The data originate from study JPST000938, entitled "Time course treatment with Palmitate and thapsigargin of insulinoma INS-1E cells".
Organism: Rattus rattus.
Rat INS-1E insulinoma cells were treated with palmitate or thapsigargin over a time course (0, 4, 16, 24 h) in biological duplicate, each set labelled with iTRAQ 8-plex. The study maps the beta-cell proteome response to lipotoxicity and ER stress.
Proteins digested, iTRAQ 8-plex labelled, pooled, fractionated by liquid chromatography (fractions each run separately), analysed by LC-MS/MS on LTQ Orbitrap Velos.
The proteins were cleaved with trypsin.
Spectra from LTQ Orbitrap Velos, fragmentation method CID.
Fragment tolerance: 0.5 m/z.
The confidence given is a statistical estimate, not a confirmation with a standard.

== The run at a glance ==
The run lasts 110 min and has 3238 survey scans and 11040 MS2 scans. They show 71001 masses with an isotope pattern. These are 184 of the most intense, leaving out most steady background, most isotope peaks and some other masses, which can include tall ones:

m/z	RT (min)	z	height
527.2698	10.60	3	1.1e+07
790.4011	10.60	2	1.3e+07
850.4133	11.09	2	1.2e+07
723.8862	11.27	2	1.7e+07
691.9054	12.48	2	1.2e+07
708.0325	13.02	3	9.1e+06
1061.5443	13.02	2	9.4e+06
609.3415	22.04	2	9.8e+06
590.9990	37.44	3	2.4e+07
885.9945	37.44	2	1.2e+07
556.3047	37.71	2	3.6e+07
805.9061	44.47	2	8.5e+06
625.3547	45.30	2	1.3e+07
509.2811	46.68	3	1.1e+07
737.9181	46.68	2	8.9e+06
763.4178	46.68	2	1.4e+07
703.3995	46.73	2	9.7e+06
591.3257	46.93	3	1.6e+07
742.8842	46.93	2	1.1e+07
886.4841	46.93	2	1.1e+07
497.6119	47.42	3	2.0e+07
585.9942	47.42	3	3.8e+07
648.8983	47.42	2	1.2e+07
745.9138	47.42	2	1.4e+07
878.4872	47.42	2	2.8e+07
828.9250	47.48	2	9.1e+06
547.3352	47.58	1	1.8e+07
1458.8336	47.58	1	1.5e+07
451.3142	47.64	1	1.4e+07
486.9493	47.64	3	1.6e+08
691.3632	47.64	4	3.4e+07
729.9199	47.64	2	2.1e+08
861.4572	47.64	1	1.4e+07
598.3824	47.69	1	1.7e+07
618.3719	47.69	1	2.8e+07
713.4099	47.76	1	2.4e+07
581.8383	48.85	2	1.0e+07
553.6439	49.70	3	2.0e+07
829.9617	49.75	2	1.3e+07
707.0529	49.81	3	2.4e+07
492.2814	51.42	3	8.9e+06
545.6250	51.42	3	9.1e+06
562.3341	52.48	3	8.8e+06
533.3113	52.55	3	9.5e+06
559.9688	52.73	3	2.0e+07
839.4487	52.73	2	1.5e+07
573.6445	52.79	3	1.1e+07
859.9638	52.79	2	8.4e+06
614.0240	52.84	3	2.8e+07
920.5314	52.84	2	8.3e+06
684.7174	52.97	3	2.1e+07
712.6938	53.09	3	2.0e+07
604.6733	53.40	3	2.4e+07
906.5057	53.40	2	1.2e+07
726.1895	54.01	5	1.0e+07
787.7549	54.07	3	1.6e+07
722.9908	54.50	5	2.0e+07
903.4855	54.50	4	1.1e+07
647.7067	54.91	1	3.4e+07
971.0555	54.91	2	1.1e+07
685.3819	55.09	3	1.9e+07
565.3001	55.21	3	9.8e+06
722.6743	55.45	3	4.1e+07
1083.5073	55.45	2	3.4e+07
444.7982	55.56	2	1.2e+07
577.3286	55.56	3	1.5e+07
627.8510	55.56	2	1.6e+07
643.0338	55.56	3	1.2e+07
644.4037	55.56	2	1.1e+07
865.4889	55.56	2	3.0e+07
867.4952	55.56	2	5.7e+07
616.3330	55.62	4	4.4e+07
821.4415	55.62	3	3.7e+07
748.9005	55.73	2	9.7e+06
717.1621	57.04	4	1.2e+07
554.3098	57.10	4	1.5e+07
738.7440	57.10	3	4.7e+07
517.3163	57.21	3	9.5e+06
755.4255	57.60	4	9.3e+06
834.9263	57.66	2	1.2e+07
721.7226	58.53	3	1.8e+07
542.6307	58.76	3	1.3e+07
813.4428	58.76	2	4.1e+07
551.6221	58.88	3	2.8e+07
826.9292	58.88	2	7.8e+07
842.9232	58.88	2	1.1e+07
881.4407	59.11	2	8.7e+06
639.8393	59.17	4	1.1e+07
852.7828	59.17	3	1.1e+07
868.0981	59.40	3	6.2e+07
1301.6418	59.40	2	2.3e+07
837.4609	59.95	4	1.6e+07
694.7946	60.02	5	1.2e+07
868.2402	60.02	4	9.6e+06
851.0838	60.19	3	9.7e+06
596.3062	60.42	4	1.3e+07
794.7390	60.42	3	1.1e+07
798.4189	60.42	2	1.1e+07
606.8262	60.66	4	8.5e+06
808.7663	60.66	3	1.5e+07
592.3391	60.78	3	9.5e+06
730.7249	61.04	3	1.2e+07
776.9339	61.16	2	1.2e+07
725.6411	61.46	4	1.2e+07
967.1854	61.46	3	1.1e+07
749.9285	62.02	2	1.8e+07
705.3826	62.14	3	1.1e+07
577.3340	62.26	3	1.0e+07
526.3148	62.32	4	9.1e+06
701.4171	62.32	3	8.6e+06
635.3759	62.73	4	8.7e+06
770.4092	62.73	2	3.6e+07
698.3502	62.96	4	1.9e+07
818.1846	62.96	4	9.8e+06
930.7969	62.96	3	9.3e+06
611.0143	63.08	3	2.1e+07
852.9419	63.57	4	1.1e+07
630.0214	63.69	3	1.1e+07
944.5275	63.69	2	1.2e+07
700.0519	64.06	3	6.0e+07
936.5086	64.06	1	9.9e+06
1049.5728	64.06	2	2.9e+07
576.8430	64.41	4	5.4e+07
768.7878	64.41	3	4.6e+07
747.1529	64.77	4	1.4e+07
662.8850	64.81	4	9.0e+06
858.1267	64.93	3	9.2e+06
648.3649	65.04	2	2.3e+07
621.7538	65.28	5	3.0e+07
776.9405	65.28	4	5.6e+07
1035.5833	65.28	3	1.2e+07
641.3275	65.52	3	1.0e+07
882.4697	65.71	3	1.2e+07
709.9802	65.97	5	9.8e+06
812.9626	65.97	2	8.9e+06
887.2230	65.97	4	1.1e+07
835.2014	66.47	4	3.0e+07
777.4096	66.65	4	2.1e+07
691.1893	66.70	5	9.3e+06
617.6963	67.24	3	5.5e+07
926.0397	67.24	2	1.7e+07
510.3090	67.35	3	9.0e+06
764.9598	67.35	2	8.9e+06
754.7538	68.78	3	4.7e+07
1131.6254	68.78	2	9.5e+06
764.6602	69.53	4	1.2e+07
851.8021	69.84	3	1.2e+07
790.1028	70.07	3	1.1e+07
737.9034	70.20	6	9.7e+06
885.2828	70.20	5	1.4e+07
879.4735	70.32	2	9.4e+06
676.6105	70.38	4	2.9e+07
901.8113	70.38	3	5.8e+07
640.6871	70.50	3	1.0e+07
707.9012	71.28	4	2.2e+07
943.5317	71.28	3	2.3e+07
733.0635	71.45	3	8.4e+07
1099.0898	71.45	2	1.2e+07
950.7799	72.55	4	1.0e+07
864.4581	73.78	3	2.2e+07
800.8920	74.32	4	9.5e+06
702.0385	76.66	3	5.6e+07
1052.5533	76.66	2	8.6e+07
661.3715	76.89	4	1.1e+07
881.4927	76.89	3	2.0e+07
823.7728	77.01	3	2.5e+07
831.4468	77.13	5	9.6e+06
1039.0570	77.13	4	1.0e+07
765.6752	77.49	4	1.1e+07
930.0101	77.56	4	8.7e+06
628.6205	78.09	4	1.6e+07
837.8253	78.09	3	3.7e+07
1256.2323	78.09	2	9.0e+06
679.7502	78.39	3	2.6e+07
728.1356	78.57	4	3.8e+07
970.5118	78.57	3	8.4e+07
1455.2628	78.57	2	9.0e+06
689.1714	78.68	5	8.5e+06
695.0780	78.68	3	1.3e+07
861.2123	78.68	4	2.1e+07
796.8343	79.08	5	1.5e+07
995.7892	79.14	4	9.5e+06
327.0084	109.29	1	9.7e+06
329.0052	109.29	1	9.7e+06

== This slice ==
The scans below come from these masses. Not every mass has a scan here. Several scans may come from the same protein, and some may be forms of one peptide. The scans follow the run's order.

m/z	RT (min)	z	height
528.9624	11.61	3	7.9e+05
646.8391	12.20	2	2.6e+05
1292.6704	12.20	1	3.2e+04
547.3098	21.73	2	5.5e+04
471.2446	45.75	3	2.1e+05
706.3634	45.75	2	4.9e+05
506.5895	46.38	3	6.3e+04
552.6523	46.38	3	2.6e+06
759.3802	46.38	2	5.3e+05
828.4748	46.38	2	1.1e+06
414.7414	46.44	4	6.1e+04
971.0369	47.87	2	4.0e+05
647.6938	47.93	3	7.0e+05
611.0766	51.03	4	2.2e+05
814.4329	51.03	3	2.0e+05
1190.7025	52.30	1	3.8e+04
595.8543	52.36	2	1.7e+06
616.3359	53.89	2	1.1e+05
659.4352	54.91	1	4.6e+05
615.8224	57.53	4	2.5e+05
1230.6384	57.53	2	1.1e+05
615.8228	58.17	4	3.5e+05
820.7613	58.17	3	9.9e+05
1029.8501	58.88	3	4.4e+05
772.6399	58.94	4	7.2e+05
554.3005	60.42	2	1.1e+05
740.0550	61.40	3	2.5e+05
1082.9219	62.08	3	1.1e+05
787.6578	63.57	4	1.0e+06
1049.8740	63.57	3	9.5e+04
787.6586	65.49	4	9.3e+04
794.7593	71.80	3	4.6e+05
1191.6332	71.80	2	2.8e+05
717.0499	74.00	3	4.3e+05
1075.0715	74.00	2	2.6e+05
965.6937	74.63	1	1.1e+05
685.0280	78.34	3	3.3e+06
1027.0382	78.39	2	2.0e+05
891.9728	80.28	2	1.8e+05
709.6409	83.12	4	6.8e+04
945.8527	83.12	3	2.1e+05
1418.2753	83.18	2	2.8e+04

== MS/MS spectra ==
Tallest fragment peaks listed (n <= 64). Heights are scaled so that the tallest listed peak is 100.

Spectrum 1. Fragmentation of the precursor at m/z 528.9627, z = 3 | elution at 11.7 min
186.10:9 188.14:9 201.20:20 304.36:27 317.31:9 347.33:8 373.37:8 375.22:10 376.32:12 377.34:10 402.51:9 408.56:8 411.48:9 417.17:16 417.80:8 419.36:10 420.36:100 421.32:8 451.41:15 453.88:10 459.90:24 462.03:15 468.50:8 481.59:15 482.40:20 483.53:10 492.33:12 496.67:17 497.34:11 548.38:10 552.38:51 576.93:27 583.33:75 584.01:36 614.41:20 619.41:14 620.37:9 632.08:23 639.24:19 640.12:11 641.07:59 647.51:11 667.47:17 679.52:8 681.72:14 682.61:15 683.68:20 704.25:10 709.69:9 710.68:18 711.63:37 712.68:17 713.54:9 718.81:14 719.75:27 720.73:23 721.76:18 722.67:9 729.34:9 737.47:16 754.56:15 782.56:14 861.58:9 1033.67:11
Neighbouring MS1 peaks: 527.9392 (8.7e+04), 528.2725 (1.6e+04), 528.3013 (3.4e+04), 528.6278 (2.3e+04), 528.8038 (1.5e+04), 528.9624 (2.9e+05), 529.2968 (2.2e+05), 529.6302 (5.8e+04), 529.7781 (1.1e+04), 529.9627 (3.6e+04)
Candidate sequences:
1) (+304.21)-LRQENGTAHAIA [very low]
2) (+304.21)-DMPPQPYK(+304.21) via the M+1 peak [very low]
The fragments do not clearly separate these candidates.
Ion assignments (best match): 482.40 [y5], 552.38 [b7^2], 583.33 [y6], 584.01 [y11^2], 647.51 [b9-18^2], 754.56 [y8]

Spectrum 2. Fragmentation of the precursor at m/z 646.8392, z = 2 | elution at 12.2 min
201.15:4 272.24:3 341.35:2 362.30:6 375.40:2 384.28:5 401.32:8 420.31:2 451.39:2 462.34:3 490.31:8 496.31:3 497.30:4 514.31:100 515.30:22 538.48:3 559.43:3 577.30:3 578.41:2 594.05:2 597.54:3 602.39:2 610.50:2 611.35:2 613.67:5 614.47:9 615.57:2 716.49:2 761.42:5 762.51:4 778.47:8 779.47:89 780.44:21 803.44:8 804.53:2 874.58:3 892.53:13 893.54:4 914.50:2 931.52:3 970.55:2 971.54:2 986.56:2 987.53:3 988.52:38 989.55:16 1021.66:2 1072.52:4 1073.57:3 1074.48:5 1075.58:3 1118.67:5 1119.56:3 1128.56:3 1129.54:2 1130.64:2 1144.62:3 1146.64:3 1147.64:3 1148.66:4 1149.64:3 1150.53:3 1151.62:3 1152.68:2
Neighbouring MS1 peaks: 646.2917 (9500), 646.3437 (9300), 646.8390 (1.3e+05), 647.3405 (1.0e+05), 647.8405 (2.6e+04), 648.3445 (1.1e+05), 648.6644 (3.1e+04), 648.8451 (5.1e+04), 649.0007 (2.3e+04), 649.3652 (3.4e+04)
Candidate sequences:
1) (+304.21)-GQSSDLPER [very high]
Ion assignments: 362.30 [b1], 384.28 [y3-17], 401.32 [y3], 462.34 [a2], 490.31 [b2], 496.31 [y4-18], 497.30 [y4-17], 514.31 [y4], 515.30 [y4+i], 559.43 [b3-18], 577.30 [b3], 611.35 [y5-18], 716.49 [y6], 761.42 [b5-18], 779.47 [b5], 780.44 [b5+i], 803.44 [y7], 804.53 [y7+i], 874.58 [b6-18], 892.53 [b6], 893.54 [b6+i], 914.50 [y8-17], 931.52 [y8], 971.54 [b7-18], 1118.67 [b8], 1119.56 [b8+i]

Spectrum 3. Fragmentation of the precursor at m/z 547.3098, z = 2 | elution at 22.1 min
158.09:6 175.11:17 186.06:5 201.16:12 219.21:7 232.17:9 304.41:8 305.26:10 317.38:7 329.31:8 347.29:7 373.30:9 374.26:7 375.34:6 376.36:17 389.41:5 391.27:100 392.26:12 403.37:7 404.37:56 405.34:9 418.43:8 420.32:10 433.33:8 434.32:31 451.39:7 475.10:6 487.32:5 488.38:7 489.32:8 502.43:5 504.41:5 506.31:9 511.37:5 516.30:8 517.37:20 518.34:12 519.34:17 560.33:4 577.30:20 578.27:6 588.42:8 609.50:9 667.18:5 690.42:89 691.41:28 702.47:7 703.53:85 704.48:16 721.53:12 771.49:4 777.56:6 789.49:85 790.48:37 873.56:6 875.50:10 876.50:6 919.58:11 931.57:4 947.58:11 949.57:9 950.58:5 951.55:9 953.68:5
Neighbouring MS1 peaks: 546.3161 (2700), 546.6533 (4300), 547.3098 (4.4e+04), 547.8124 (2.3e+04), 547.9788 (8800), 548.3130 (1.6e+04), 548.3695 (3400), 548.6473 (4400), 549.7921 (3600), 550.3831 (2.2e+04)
Candidate sequences:
1) (+304.21)-VLADSER [very high]
Ion assignments: 158.09 [y1-17], 175.11 [y1], 373.30 [y3-18], 376.36 [a1], 391.27 [y3], 392.26 [y3+i], 404.37 [b1], 405.34 [b1+i], 506.31 [y4], 517.37 [b2], 577.30 [y5], 578.27 [y5+i], 588.42 [b3], 690.42 [y6], 691.41 [y6+i], 703.53 [b4], 704.48 [b4+i], 919.58 [b6]

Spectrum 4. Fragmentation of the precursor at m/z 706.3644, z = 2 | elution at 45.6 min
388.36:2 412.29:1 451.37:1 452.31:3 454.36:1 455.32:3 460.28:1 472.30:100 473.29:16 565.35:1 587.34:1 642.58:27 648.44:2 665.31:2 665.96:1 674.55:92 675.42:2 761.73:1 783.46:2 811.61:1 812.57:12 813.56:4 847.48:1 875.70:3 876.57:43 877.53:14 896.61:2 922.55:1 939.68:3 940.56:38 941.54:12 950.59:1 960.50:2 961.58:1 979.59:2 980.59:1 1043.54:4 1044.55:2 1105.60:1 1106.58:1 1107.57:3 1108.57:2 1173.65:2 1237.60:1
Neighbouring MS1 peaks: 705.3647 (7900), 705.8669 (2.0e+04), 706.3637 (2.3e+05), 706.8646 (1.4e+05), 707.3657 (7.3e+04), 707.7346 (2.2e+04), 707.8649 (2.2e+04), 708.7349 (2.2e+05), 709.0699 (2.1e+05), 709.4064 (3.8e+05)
Candidate sequences:
1) (+304.21)-M(+15.99)LM(+15.99)LDPAER [very high]
Ion assignments: 452.31 [b1], 455.32 [y4-17], 472.30 [y4], 473.29 [y4+i], 940.56 [b5], 941.54 [b5+i], 960.50 [y8], 961.58 [y8+i], 1108.57 [b7], 1237.60 [b8]

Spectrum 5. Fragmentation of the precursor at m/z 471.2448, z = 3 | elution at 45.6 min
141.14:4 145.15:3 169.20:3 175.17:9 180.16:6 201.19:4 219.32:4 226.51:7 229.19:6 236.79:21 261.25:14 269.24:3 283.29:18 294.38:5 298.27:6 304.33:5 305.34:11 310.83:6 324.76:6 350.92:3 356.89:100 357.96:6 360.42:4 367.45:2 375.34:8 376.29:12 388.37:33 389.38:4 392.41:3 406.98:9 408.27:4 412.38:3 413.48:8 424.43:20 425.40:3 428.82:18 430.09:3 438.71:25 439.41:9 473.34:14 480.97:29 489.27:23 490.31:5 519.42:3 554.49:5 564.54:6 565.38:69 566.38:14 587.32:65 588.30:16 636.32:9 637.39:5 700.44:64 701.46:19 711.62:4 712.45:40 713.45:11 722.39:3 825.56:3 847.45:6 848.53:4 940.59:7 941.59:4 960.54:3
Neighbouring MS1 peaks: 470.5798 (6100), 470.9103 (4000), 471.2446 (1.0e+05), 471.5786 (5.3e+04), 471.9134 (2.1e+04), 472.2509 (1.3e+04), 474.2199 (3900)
Candidate sequences:
1) (+304.21)-M(+15.99)LM(+15.99)LDPAER [very high]
Ion assignments: 175.17 [y1], 236.79 [y4^2], 283.29 [b2^2], 294.38 [y5^2], 304.33 [y2], 350.92 [y6^2], 356.89 [b3^2], 375.34 [y3], 424.43 [y7^2], 480.97 [y8^2], 519.42 [b6^2], 565.38 [b2], 566.38 [b2+i], 587.32 [y5], 588.30 [y5+i], 700.44 [y6], 701.46 [y6+i], 712.45 [b3], 713.45 [b3+i], 825.56 [b4], 847.45 [y7], 848.53 [y7+i], 940.59 [b5], 941.59 [b5+i], 960.54 [y8]

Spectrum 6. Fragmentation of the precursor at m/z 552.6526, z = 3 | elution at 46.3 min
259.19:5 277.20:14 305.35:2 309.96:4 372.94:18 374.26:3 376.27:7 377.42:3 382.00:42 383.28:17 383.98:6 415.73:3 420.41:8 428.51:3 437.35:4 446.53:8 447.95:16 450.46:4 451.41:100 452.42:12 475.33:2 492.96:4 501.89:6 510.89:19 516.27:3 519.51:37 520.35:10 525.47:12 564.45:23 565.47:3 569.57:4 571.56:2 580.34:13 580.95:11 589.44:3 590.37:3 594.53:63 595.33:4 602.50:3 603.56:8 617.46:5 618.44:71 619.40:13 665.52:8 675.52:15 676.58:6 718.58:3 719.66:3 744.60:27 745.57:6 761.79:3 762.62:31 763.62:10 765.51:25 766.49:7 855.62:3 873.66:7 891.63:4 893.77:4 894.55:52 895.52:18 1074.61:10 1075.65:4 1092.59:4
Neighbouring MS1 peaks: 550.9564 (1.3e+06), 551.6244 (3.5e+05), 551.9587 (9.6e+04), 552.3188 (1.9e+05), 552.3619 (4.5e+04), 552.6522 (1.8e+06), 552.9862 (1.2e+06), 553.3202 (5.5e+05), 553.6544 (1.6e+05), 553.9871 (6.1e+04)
Candidate sequences:
1) (+304.21)-DVVM(+15.99)EPTIK(+304.21) [very high]
Ion assignments: 372.94 [y4-18^2], 382.00 [y4^2], 383.28 [b4^2], 420.41 [b1], 446.53 [y5^2], 447.95 [b5^2], 451.41 [y1], 452.42 [y1+i], 510.89 [y6-18^2], 519.51 [b2], 520.35 [b2+i], 564.45 [y2], 565.47 [y2+i], 569.57 [y7^2], 594.53 [b8-18^2], 603.56 [b8^2], 618.44 [b3], 619.40 [b3+i], 665.52 [y3], 744.60 [y4-18], 762.62 [y4], 763.62 [y4+i], 765.51 [b4], 766.49 [b4+i], 873.66 [y5-18], 891.63 [y5], 894.55 [b5], 895.52 [b5+i], 1074.61 [b7-18], 1075.65 [b7-18+i], 1092.59 [b7]

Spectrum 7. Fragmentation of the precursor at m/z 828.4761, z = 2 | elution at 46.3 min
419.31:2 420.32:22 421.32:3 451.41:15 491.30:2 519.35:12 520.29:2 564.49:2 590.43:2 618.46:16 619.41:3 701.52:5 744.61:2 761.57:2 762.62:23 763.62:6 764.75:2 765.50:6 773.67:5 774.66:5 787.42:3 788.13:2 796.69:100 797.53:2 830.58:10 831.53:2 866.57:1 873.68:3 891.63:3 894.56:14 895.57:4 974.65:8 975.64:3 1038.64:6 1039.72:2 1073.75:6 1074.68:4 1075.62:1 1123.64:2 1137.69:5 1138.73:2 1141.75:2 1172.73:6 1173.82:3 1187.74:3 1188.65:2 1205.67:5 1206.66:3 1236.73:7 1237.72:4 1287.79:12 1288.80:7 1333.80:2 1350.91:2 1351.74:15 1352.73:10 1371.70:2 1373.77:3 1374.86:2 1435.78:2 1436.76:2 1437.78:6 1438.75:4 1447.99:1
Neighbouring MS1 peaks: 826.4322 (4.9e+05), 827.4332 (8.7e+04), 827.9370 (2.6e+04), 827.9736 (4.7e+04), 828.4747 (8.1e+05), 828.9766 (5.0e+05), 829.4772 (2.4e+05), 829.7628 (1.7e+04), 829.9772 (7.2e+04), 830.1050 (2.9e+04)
The same neutral mass as scan 6, at another charge and at about the same time. The peaks in common include scan 6's b2, b3, b4, b5, y1, y2, y4 and y5.
Candidate sequences:
1) (+304.21)-DVVM(+15.99)EPTIK(+304.21) [very high]
Ion assignments: 420.32 [b1], 421.32 [b1+i], 451.41 [y1], 491.30 [a2], 519.35 [b2], 520.29 [b2+i], 564.49 [y2], 590.43 [a3], 618.46 [b3], 619.41 [b3+i], 744.61 [y4-18], 762.62 [y4], 763.62 [y4+i], 765.50 [b4], 873.68 [y5-18], 891.63 [y5], 894.56 [b5], 895.57 [b5+i], 1038.64 [y6], 1039.72 [y6+i], 1137.69 [y7], 1138.73 [y7+i], 1187.74 [b8-18], 1205.67 [b8], 1206.66 [b8+i], 1236.73 [y8], 1237.72 [y8+i]

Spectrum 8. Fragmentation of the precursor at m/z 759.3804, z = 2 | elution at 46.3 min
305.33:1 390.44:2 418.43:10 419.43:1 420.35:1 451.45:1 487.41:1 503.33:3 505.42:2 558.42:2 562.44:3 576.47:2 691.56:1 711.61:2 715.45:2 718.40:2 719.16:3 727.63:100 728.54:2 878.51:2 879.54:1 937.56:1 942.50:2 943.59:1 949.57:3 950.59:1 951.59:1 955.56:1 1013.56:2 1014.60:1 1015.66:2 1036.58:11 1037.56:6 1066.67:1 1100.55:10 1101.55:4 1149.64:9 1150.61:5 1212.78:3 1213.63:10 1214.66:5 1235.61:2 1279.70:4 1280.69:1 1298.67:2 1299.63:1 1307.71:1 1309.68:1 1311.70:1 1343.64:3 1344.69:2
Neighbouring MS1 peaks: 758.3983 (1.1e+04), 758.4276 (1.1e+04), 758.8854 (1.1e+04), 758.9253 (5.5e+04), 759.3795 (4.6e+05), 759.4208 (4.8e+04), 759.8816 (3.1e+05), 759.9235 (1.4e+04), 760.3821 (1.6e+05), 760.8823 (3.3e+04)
Candidate sequences:
1) (+304.21)-LSAYM(+15.99)ENVDR [high]
Ion assignments: 418.43 [b1], 419.43 [b1+i], 503.33 [y4], 505.42 [b2], 576.47 [b3], 711.61 [a4], 942.50 [y7], 943.59 [y7+i], 1013.56 [y8], 1014.60 [y8+i], 1100.55 [y9], 1101.55 [y9+i], 1343.64 [b9], 1344.69 [b9+i]

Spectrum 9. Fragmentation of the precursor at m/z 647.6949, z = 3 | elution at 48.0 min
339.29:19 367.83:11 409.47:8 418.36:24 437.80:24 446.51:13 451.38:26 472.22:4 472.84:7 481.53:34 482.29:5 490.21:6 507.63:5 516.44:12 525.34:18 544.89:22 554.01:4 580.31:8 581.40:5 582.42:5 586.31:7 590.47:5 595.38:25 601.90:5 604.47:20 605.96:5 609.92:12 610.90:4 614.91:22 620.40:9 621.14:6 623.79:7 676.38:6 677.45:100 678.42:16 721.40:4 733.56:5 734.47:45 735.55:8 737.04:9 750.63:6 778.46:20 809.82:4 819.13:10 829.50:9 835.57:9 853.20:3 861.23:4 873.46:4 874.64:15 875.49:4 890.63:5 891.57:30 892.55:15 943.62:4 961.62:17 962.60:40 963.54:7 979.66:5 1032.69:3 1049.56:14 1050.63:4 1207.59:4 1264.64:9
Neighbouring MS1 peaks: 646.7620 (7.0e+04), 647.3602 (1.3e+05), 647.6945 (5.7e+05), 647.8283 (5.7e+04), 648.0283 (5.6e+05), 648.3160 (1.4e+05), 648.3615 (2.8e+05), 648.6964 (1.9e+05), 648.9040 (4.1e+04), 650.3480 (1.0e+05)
Candidate sequences:
1) (+304.21)-ISDTGLASGTGPEK(+304.21) [very high]
Ion assignments: 339.29 [y3^2], 367.83 [y4^2], 418.36 [b1], 451.38 [y1], 472.84 [b7-18^2], 481.53 [b7^2 or y7-18^2], 516.44 [b8-18^2], 525.34 [b8^2], 544.89 [b9-18^2], 554.01 [b9^2], 580.31 [y2], 595.38 [b10-18^2], 601.90 [y10-18^2], 604.47 [b10^2], 620.40 [b3], 677.45 [y3], 678.42 [y3+i], 721.40 [b4], 734.47 [y4], 735.55 [y4+i], 737.04 [b13-18^2], 778.46 [b5], 835.57 [y5], 873.46 [b6-18], 891.57 [b6], 892.55 [y6], 962.60 [b7], 963.54 [b7+i], 979.66 [y7], 1049.56 [b8], 1207.59 [b10], 1264.64 [b11]

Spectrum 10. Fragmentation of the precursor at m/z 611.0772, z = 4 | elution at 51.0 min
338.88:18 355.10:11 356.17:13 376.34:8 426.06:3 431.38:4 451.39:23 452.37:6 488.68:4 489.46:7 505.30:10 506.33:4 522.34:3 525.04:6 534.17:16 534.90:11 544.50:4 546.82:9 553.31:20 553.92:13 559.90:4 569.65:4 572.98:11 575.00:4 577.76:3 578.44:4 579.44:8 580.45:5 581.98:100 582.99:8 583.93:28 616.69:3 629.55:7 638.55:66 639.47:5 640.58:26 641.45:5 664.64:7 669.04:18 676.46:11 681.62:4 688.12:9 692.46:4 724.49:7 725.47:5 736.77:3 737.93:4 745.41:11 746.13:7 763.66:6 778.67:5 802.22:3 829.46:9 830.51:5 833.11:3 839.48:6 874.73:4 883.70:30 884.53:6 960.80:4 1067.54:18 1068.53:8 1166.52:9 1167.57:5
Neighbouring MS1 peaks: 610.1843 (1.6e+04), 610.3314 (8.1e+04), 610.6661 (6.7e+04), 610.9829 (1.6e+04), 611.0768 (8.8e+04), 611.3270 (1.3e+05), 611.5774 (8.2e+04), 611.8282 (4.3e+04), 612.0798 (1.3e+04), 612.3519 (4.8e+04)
Candidate sequences:
1) (+304.21)-ASDTC(+57.02)LDVIGGRDTPGAK(+304.21) [very high]
Ion assignments: 338.88 [y4^2], 376.34 [b1], 451.39 [y1], 452.37 [y1+i], 505.30 [y2-17], 522.34 [y2], 553.31 [y8^2], 572.98 [y9-18^2], 578.44 [b3], 579.44 [y3], 581.98 [y9^2], 583.93 [b8^2], 638.55 [y10^2], 640.58 [b9^2], 669.04 [b10^2], 676.46 [y4], 688.12 [y11^2], 745.41 [y12^2], 802.22 [y13^2], 833.11 [b13^2], 839.48 [b5], 883.70 [b14^2], 1067.54 [b7], 1068.53 [b7+i], 1166.52 [b8], 1167.57 [b8+i]

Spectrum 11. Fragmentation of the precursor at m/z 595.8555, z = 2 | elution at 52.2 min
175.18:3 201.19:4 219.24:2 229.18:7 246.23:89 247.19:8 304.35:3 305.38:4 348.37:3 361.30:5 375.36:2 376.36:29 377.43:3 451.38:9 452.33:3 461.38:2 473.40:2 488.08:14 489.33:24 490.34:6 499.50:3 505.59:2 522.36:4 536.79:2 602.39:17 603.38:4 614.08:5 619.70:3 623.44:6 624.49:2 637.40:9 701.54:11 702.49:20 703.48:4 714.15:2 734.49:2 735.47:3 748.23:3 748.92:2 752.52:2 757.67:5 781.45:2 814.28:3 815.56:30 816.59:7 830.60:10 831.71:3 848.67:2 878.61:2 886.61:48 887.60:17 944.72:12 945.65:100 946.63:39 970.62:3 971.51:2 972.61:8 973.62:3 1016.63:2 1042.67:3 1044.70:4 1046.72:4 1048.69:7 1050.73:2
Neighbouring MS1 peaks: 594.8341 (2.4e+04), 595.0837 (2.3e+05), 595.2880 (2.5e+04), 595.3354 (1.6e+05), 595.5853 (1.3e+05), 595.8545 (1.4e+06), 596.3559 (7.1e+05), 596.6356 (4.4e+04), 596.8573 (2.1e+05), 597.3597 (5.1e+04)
Candidate sequences:
1) (+304.21)-ALLVEDAR [very high]
Ion assignments: 175.18 [y1], 229.18 [y2-17], 246.23 [y2], 348.37 [a1], 361.30 [y3], 376.36 [b1], 377.43 [b1+i], 461.38 [a2], 489.33 [b2], 602.39 [b3], 603.38 [b3+i], 701.54 [b4], 702.49 [y6], 703.48 [y6+i], 815.56 [y7], 816.59 [y7+i], 830.60 [b5], 831.71 [b5+i], 945.65 [b6], 946.63 [b6+i], 1016.63 [b7]

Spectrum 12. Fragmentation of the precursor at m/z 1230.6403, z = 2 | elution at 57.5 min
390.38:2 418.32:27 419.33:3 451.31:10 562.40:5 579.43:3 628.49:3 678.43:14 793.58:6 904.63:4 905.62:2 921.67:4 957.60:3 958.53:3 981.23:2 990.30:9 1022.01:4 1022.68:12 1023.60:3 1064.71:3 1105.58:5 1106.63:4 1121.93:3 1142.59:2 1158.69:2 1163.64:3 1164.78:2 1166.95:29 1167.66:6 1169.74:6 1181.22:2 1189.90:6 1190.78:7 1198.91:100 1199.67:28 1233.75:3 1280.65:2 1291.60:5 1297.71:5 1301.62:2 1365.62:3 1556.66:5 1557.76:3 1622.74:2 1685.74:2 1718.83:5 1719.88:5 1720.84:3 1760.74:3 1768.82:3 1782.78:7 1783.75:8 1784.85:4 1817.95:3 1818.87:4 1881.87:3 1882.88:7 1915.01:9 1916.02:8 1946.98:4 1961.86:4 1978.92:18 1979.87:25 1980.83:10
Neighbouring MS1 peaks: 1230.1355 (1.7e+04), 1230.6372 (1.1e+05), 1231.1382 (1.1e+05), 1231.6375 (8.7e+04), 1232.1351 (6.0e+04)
Candidate sequences:
1) (+304.21)-LPLM(+15.99)EC(+57.02)VQM(+15.99)TQDVQK(+304.21) [very high]
Ion assignments: 390.38 [a1], 418.32 [b1], 419.33 [b1+i], 451.31 [y1], 562.40 [y2-17], 579.43 [y2], 628.49 [b3], 678.43 [y3], 793.58 [y4], 921.67 [y5], 1022.01 [y14^2], 1022.68 [y6], 1023.60 [y6+i], 1064.71 [b6], 1163.64 [b7], 1164.78 [b7+i], 1169.74 [y7], 1280.65 [y8-17], 1291.60 [b8], 1297.71 [y8], 1556.66 [y10], 1557.76 [y10+i], 1685.74 [y11], 1782.78 [b12], 1783.75 [b12+i], 1881.87 [b13]

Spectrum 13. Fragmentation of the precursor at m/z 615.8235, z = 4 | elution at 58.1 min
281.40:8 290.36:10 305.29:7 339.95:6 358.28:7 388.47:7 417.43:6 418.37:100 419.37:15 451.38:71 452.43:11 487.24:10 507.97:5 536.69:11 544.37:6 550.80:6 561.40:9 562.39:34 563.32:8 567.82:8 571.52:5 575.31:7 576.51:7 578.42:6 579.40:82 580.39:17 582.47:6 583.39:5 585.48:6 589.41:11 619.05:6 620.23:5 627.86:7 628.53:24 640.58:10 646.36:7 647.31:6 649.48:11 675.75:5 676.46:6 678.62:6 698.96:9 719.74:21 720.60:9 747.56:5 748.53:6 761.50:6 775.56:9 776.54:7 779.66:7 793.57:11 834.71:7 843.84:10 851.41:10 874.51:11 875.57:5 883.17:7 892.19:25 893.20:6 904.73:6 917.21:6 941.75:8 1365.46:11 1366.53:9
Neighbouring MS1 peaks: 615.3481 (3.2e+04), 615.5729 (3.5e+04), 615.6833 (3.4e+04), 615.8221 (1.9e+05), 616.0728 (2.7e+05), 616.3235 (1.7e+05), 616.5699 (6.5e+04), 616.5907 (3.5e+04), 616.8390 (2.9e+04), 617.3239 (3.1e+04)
Same neutral mass as scan 12, in a different charge state. The peaks in common include that scan's b1, b3, y1, y2, y3 and y4.
Candidate sequences:
1) (+304.21)-LPLM(+15.99)EC(+57.02)VQM(+15.99)TQDVQK(+304.21) [very high]
Ion assignments: 290.36 [y2^2], 339.95 [y3^2], 418.37 [b1], 419.37 [b1+i], 451.38 [y1], 452.43 [y1+i], 561.40 [y2-18], 562.39 [y2-17], 563.32 [y2-17+i], 579.40 [y2], 580.39 [y2+i], 582.47 [b7^2], 585.48 [y7^2], 628.53 [b3], 640.58 [y8-18^2], 646.36 [b8^2], 649.48 [y8^2], 678.62 [y3], 698.96 [y9^2], 719.74 [b9^2], 747.56 [a4], 761.50 [b10-18^2], 775.56 [b4], 793.57 [y4], 843.84 [y11^2], 883.17 [b12-18^2], 892.19 [b12^2], 904.73 [b5], 917.21 [y12^2], 941.75 [b13^2]

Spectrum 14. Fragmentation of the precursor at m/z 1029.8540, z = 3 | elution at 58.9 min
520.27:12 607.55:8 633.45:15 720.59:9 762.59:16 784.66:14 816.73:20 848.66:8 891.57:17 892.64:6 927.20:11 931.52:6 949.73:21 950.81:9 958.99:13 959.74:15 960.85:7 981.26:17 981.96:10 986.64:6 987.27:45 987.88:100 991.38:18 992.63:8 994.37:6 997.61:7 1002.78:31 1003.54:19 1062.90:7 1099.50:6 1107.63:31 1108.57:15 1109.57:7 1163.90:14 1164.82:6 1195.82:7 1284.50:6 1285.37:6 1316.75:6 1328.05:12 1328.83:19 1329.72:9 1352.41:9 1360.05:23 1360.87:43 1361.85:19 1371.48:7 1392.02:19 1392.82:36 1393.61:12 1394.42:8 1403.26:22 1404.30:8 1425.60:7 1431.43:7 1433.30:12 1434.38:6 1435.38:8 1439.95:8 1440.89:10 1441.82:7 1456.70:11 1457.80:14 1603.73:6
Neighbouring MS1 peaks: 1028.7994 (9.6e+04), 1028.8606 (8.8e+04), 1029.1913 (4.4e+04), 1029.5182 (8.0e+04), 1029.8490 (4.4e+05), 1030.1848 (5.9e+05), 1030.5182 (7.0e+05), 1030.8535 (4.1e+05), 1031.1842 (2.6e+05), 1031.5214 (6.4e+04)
Candidate sequences:
1) (+304.21)-SQIEETDSM(+15.99)DFSSM(+15.99)TLTQIK(+304.21)R [very high]
Ion assignments: 520.27 [b2], 607.55 [y2], 633.45 [b3], 720.59 [y3], 762.59 [b4], 816.73 [y11^2], 848.66 [y4], 891.57 [b5], 892.64 [b5+i], 949.73 [y5], 950.81 [y5+i], 991.38 [y14^2], 992.63 [b6], 1062.90 [y6], 1107.63 [b7], 1108.57 [b7+i], 1163.90 [y7 or y17^2], 1456.70 [b10], 1603.73 [b11]

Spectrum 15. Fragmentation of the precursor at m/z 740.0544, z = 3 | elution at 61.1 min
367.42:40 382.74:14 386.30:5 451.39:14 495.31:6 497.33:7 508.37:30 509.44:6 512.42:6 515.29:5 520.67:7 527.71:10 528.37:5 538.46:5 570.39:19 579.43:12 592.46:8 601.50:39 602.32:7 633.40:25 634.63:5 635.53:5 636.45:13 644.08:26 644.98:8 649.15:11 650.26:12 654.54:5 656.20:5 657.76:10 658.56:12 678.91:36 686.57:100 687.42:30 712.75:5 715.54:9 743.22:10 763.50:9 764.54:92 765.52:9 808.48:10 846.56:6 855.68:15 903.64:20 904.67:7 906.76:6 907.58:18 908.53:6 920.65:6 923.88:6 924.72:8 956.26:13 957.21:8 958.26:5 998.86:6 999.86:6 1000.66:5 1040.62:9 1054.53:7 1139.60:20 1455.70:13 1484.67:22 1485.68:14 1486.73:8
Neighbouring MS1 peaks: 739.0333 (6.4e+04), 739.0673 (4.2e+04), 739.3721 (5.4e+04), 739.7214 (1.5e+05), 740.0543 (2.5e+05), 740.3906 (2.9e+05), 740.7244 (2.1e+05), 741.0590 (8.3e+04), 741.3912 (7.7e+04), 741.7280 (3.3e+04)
Candidate sequences:
1) (+304.21)-MGVTC(+57.02)VSQM(+15.99)PVAEGK(+304.21) [low]
2) (+304.21)-M(+15.99)GVTC(+57.02)VSQMPVAEGK(+304.21) [very low]
Positional isomers that this scan does not fully resolve.
Ion assignments (best match): 451.39 [y1], 508.37 [y2], 509.44 [y2+i], 592.46 [b3], 657.76 [b9^2], 763.50 [y11^2]

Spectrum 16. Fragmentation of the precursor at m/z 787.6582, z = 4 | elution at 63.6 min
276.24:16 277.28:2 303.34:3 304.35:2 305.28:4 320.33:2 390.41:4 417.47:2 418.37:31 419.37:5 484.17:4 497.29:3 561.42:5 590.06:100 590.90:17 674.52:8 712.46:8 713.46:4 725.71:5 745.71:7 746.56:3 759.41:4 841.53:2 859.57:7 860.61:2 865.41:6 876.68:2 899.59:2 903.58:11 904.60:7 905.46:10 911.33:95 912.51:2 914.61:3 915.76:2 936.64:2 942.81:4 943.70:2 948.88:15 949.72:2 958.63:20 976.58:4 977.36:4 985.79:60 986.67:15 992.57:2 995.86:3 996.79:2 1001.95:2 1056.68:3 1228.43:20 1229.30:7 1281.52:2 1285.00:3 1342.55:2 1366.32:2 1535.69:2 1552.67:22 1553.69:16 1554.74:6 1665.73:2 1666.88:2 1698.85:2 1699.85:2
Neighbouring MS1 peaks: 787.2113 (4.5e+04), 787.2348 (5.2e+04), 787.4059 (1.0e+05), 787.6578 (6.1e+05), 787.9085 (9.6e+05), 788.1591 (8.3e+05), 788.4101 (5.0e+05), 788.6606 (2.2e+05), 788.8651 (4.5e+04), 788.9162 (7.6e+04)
Candidate sequences:
1) (+304.21)-IPLGNDNIQQEGDRDYRFPPIETR [high]
Ion assignments: 276.24 [y2], 390.41 [a1], 418.37 [b1], 419.37 [b1+i], 497.29 [b2-18], 590.06 [y9^2], 712.46 [y6], 713.46 [y6+i], 725.71 [y11^2], 745.71 [y18^3], 859.57 [y7], 860.61 [y7+i], 914.61 [b6], 915.76 [b6+i], 958.63 [b22^3], 976.58 [b15-18^2], 985.79 [b15^2], 1698.85 [b13], 1699.85 [b13+i]

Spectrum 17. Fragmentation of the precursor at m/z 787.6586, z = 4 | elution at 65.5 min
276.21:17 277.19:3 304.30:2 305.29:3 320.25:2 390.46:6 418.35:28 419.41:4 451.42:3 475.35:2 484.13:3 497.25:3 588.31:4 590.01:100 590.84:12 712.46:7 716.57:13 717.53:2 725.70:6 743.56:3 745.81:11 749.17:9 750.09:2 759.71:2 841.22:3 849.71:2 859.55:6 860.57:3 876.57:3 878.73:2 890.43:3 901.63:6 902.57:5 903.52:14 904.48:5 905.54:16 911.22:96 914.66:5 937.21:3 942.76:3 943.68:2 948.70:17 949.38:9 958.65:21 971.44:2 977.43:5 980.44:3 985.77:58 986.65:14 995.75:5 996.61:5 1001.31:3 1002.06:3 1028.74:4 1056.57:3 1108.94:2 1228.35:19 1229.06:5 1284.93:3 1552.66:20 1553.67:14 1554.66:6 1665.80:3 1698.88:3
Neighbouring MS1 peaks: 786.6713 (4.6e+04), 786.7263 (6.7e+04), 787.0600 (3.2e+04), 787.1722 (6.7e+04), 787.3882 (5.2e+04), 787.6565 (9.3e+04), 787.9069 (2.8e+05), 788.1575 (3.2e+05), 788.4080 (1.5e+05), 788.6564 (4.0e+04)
The same precursor as scan 16, but 2 min later. The peaks in common include that scan's b13, b15^2, b22^3, y2, y6, y7, y9^2 and y18^3.
Candidate sequences:
1) (+304.21)-IPLGNDNIQQEGDRDYRFPPIETR [high]
Ion assignments: 276.21 [y2], 390.46 [a1], 418.35 [b1], 419.41 [b1+i], 590.01 [y9^2], 712.46 [y6], 745.81 [y18^3], 859.55 [y7], 860.57 [y7+i], 911.22 [y23^3], 914.66 [b6], 958.65 [b22^3], 985.77 [b15^2], 1028.74 [b7], 1698.88 [b13]

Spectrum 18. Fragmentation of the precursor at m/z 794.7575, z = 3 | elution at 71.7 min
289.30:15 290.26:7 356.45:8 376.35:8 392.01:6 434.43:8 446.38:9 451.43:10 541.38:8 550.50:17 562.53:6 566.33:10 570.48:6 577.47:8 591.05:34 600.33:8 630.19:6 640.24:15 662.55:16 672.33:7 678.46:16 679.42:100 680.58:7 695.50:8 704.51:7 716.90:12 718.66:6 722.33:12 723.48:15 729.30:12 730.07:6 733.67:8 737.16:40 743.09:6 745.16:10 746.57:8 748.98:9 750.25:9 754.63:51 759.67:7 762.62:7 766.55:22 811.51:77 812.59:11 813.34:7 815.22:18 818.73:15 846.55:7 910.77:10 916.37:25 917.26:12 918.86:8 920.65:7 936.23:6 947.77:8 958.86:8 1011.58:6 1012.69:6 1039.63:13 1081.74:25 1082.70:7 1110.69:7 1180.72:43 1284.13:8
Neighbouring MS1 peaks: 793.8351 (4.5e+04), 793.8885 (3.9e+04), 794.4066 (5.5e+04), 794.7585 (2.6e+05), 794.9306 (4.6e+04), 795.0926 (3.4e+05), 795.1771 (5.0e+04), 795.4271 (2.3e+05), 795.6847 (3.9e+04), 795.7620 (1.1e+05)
Candidate sequences:
1) (+304.21)-AGSLADVYVYEVGPGPGGITR [very high]
Ion assignments: 376.35 [b1], 446.38 [y4], 591.05 [b9^2], 600.33 [y6], 704.51 [b5], 737.16 [b11^2], 754.63 [y8], 811.51 [y9], 812.59 [y9+i], 815.22 [b13^2], 1039.63 [y11], 1081.74 [b8], 1082.70 [b8+i], 1180.72 [b9]

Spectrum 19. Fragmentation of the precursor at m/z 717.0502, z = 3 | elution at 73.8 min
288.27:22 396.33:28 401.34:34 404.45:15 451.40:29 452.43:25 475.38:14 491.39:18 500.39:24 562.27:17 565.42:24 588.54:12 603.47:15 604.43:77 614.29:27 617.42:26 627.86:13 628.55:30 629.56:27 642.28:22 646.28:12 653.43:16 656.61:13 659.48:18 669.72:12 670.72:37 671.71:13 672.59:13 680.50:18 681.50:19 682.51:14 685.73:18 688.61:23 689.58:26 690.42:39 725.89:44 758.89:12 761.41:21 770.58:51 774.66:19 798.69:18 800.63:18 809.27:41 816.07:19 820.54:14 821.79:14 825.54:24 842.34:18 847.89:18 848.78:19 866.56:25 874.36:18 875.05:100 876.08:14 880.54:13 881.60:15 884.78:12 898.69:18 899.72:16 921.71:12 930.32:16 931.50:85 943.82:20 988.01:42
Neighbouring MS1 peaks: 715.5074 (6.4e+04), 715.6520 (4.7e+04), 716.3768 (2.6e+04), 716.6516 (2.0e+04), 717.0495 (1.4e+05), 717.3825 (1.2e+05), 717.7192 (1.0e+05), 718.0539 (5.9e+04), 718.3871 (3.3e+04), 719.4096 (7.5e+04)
Candidate sequences:
1) (+304.21)-FLEDGPC(+57.02)QQAAQVLIR [very high]
Ion assignments: 288.27 [y2], 401.34 [y3], 500.39 [y4], 565.42 [b2], 628.55 [y5], 670.72 [y12^2], 681.50 [y6-18 or b9-18^2], 690.42 [b9^2], 725.89 [b10^2], 761.41 [b11^2], 770.58 [y7], 825.54 [b12^2], 866.56 [b5], 875.05 [b13^2], 898.69 [y8], 931.50 [b14^2], 988.01 [b15^2]

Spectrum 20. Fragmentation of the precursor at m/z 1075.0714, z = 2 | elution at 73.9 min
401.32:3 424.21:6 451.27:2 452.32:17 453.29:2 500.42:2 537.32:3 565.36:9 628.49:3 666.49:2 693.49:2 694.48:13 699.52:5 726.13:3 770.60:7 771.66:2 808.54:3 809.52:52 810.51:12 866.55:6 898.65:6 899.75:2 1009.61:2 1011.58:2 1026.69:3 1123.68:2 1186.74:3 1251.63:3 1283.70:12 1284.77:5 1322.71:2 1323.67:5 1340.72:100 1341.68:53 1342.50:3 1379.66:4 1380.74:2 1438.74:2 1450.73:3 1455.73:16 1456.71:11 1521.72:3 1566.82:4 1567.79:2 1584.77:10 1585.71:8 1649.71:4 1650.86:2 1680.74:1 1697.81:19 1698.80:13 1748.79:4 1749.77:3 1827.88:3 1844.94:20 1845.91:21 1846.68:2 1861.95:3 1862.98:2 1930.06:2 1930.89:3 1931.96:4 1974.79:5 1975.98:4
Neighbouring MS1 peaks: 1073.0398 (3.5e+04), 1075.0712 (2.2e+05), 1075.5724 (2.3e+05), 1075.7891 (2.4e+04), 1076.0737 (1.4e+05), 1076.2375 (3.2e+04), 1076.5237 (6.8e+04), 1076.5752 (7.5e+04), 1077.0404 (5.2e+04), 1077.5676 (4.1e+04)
Same neutral mass as scan 19, at another charge and at about the same time. Shared peaks include scan 19's b2, b5, y3, y4, y5, y7 and y8.
Candidate sequences:
1) (+304.21)-FLEDGPC(+57.02)QQAAQVLIR [very high]
Ion assignments: 401.32 [y3], 424.21 [a1], 452.32 [b1], 453.29 [b1+i], 500.42 [y4], 537.32 [a2], 565.36 [b2], 628.49 [y5], 666.49 [a3], 694.48 [b3], 699.52 [y6], 770.60 [y7], 771.66 [y7+i], 809.52 [b4], 810.51 [b4+i], 866.55 [b5], 898.65 [y8], 899.75 [y8+i], 1026.69 [y9], 1123.68 [b7], 1186.74 [y10], 1251.63 [b8], 1283.70 [y11], 1284.77 [y11+i], 1323.67 [y12-17], 1340.72 [y12], 1341.68 [y12+i], 1379.66 [b9], 1380.74 [b9+i], 1438.74 [y13-17], 1450.73 [b10], 1455.73 [y13], 1456.71 [y13+i], 1521.72 [b11], 1566.82 [y14-18], 1584.77 [y14], 1585.71 [y14+i], 1649.71 [b12], 1650.86 [b12+i], 1697.81 [y15], 1698.80 [y15+i], 1748.79 [b13], 1749.77 [b13+i], 1844.94 [b14-17], 1845.91 [b14-17+i], 1861.95 [b14], 1862.98 [b14+i]

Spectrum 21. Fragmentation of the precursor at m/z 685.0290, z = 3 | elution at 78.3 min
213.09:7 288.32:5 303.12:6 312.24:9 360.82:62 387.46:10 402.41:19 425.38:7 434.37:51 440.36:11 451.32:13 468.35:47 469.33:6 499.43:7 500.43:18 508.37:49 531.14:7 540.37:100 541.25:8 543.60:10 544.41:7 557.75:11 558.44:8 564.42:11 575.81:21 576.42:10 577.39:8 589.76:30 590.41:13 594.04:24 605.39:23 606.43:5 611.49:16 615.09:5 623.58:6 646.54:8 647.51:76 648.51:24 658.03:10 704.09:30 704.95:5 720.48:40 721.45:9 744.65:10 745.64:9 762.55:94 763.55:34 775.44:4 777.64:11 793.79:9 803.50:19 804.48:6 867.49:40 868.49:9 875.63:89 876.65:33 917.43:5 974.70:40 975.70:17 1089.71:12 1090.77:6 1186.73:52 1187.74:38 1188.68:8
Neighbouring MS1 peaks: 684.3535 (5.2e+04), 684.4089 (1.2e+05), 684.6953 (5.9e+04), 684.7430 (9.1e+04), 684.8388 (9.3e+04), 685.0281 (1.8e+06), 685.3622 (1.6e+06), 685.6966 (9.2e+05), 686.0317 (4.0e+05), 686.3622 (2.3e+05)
Candidate sequences:
1) (+304.21)-YHDM(+15.99)PDVIDFLVLR [very high]
Ion assignments: 288.32 [y2], 360.82 [b3^2], 387.46 [y3], 434.37 [b4^2], 440.36 [a1], 468.35 [b1], 469.33 [b1+i], 500.43 [y4], 540.37 [b6^2], 589.76 [b7^2], 594.04 [y10^2], 605.39 [b2], 606.43 [b2+i], 646.54 [b8^2], 647.51 [y5], 648.51 [y5+i], 704.09 [b9^2], 720.48 [b3], 721.45 [b3+i], 762.55 [y6], 763.55 [y6+i], 777.64 [b10^2], 793.79 [y13^2], 867.49 [b4], 868.49 [b4+i], 875.63 [y7], 876.65 [y7+i], 974.70 [y8], 975.70 [y8+i], 1089.71 [y9], 1090.77 [y9+i], 1186.73 [y10], 1187.74 [y10+i]

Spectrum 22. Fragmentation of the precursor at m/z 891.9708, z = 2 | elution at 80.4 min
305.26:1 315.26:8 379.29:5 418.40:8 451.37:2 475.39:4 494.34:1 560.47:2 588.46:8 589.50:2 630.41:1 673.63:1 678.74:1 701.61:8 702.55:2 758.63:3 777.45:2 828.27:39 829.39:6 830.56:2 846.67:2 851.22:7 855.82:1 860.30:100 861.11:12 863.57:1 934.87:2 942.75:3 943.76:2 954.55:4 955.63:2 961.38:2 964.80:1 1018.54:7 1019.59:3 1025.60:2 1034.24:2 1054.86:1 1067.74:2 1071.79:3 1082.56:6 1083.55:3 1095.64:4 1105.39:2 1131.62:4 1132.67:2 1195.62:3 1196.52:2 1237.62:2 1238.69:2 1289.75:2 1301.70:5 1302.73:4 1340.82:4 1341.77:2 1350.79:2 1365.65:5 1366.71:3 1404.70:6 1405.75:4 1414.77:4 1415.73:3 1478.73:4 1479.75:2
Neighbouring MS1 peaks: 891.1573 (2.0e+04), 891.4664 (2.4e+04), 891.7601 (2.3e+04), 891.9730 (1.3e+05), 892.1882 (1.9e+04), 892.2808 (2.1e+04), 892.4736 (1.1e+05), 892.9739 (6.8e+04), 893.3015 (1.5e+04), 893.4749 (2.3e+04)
Candidate sequences:
1) (+304.21)-LGLLGALM(+15.99)AEDGM(+15.99)R [very high]
Ion assignments: 379.29 [y3], 418.40 [b1], 475.39 [b2], 560.47 [a3], 588.46 [b3], 589.50 [b3+i], 701.61 [b4], 702.55 [b4+i], 758.63 [b5], 942.75 [b7], 943.76 [b7+i], 954.55 [y8], 955.63 [y8+i], 1025.60 [y9], 1071.79 [b8-18], 1082.56 [y10], 1083.55 [y10+i], 1195.62 [y11], 1196.52 [y11+i], 1365.65 [y13], 1366.71 [y13+i], 1404.70 [b11], 1405.75 [b11+i]

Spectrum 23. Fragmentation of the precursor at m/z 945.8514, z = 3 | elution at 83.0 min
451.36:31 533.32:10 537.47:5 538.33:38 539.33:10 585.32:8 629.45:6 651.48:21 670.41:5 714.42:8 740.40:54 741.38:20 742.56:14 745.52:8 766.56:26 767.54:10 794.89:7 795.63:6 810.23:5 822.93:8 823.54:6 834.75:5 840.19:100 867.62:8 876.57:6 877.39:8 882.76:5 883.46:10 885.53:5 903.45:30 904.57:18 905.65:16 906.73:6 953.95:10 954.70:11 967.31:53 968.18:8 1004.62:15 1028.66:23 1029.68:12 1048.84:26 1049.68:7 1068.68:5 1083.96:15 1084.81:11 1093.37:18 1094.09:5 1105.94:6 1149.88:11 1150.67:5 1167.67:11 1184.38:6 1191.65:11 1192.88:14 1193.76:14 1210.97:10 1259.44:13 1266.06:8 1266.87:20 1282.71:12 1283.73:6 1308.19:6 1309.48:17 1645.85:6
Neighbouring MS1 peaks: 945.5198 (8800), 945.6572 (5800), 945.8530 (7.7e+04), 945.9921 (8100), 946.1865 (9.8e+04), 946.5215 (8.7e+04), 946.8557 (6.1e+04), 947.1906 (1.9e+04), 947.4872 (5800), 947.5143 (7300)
Candidate sequences:
1) (+42.01)-M(+15.99)EPPNLYPVK(+304.21)LYVYDLSK(+304.21) [very high]
Ion assignments: 451.36 [y1], 538.33 [y2], 539.33 [y2+i], 651.48 [y3], 740.40 [b6], 741.38 [b6+i], 766.56 [y4], 767.54 [y4+i], 822.93 [b11^2], 840.19 [y16^3], 885.53 [b7-18], 903.45 [b7], 953.95 [b13^2], 967.31 [y11^2], 1028.66 [y6], 1029.68 [y6+i], 1048.84 [y12^2], 1093.37 [b15^2], 1149.88 [b16^2], 1191.65 [y7], 1210.97 [y15^2], 1259.44 [y16^2]

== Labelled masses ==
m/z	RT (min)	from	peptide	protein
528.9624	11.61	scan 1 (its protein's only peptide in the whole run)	(+304.21)-LRQENGTAHAIA (only a guess)	Areg, if the peptide is right (rests on one peptide)
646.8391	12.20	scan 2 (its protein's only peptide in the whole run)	(+304.21)-GQSSDLPER	Actr8 (rests on one peptide)
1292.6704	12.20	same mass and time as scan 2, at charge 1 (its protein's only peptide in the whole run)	(+304.21)-GQSSDLPER	Actr8 (rests on one peptide)
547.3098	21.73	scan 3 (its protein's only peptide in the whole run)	(+304.21)-VLADSER	Dcaf15 (rests on one peptide)
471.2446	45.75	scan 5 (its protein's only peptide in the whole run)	(+304.21)-M(+15.99)LM(+15.99)LDPAER	Cask (rests on one peptide)
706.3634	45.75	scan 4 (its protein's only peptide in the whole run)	(+304.21)-M(+15.99)LM(+15.99)LDPAER	Cask (rests on one peptide)
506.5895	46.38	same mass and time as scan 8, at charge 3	(+304.21)-LSAYM(+15.99)ENVDR	Crybg3
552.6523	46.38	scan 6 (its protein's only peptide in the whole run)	(+304.21)-DVVM(+15.99)EPTIK(+304.21)	Nat10 (rests on one peptide)
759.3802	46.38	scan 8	(+304.21)-LSAYM(+15.99)ENVDR	Crybg3
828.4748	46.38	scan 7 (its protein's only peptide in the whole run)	(+304.21)-DVVM(+15.99)EPTIK(+304.21)	Nat10 (rests on one peptide)
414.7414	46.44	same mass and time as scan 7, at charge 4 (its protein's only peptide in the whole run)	(+304.21)-DVVM(+15.99)EPTIK(+304.21)	Nat10 (rests on one peptide)
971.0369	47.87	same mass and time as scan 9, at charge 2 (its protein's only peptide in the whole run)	(+304.21)-ISDTGLASGTGPEK(+304.21)	Kdm3b (rests on one peptide)
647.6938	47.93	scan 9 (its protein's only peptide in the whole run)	(+304.21)-ISDTGLASGTGPEK(+304.21)	Kdm3b (rests on one peptide)
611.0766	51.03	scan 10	(+304.21)-ASDTC(+57.02)LDVIGGRDTPGAK(+304.21)	Crybg3
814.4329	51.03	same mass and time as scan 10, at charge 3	(+304.21)-ASDTC(+57.02)LDVIGGRDTPGAK(+304.21)	Crybg3
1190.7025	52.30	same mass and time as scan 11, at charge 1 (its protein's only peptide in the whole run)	(+304.21)-ALLVEDAR	Tbrg4 (rests on one peptide)
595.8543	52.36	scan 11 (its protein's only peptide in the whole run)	(+304.21)-ALLVEDAR	Tbrg4 (rests on one peptide)
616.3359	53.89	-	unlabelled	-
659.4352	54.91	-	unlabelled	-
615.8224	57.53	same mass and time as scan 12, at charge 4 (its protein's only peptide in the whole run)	(+304.21)-LPLM(+15.99)EC(+57.02)VQM(+15.99)TQDVQK(+304.21)	Pfkp (rests on one peptide)
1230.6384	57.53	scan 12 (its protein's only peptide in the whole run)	(+304.21)-LPLM(+15.99)EC(+57.02)VQM(+15.99)TQDVQK(+304.21)	Pfkp (rests on one peptide)
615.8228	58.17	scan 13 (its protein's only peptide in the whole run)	(+304.21)-LPLM(+15.99)EC(+57.02)VQM(+15.99)TQDVQK(+304.21)	Pfkp (rests on one peptide)
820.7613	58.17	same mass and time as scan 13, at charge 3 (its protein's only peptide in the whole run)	(+304.21)-LPLM(+15.99)EC(+57.02)VQM(+15.99)TQDVQK(+304.21)	Pfkp (rests on one peptide)
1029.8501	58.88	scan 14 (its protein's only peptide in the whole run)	(+304.21)-SQIEETDSM(+15.99)DFSSM(+15.99)TLTQIK(+304.21)R	Hip1 (rests on one peptide)
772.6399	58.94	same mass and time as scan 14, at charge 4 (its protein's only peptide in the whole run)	(+304.21)-SQIEETDSM(+15.99)DFSSM(+15.99)TLTQIK(+304.21)R	Hip1 (rests on one peptide)
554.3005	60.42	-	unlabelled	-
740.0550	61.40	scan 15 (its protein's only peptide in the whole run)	(+304.21)-MGVTC(+57.02)VSQM(+15.99)PVAEGK(+304.21) (uncertain)	Med20, if the peptide is right (rests on one peptide)
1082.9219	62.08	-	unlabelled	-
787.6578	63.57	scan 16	(+304.21)-IPLGNDNIQQEGDRDYRFPPIETR	Scaf8
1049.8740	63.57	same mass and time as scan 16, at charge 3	(+304.21)-IPLGNDNIQQEGDRDYRFPPIETR	Scaf8
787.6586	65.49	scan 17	(+304.21)-IPLGNDNIQQEGDRDYRFPPIETR	Scaf8
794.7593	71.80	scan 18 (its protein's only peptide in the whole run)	(+304.21)-AGSLADVYVYEVGPGPGGITR	Tfb1m (rests on one peptide)
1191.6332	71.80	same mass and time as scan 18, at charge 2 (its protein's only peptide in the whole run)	(+304.21)-AGSLADVYVYEVGPGPGGITR	Tfb1m (rests on one peptide)
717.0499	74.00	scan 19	(+304.21)-FLEDGPC(+57.02)QQAAQVLIR	Phip
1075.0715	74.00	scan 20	(+304.21)-FLEDGPC(+57.02)QQAAQVLIR	Phip
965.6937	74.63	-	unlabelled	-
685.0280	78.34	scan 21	(+304.21)-YHDM(+15.99)PDVIDFLVLR	Phip
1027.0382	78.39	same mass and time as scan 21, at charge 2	(+304.21)-YHDM(+15.99)PDVIDFLVLR	Phip
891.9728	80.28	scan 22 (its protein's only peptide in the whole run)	(+304.21)-LGLLGALM(+15.99)AEDGM(+15.99)R	Senp3 (rests on one peptide)
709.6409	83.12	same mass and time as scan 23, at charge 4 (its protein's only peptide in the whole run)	(+42.01)-M(+15.99)EPPNLYPVK(+304.21)LYVYDLSK(+304.21)	Desi1 (rests on one peptide)
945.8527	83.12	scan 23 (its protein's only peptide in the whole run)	(+42.01)-M(+15.99)EPPNLYPVK(+304.21)LYVYDLSK(+304.21)	Desi1 (rests on one peptide)
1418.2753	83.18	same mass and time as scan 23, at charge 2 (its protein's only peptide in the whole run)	(+42.01)-M(+15.99)EPPNLYPVK(+304.21)LYVYDLSK(+304.21)	Desi1 (rests on one peptide)

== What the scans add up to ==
- Scans 8 and 10: 2 peptides of Crystallin beta-gamma domain containing 3 (Crybg3, M0RDY6, Rattus norvegicus). These scans cover residues 2258-2267 and 2871-2888 of its 2952 residues.
- Scans 19, 20 and 21: 2 peptides of Pleckstrin homology domain interacting protein (Phip, F1M3B3, Rattus norvegicus). These scans cover residues 22-37 and 1042-1055 of its 1830 residues.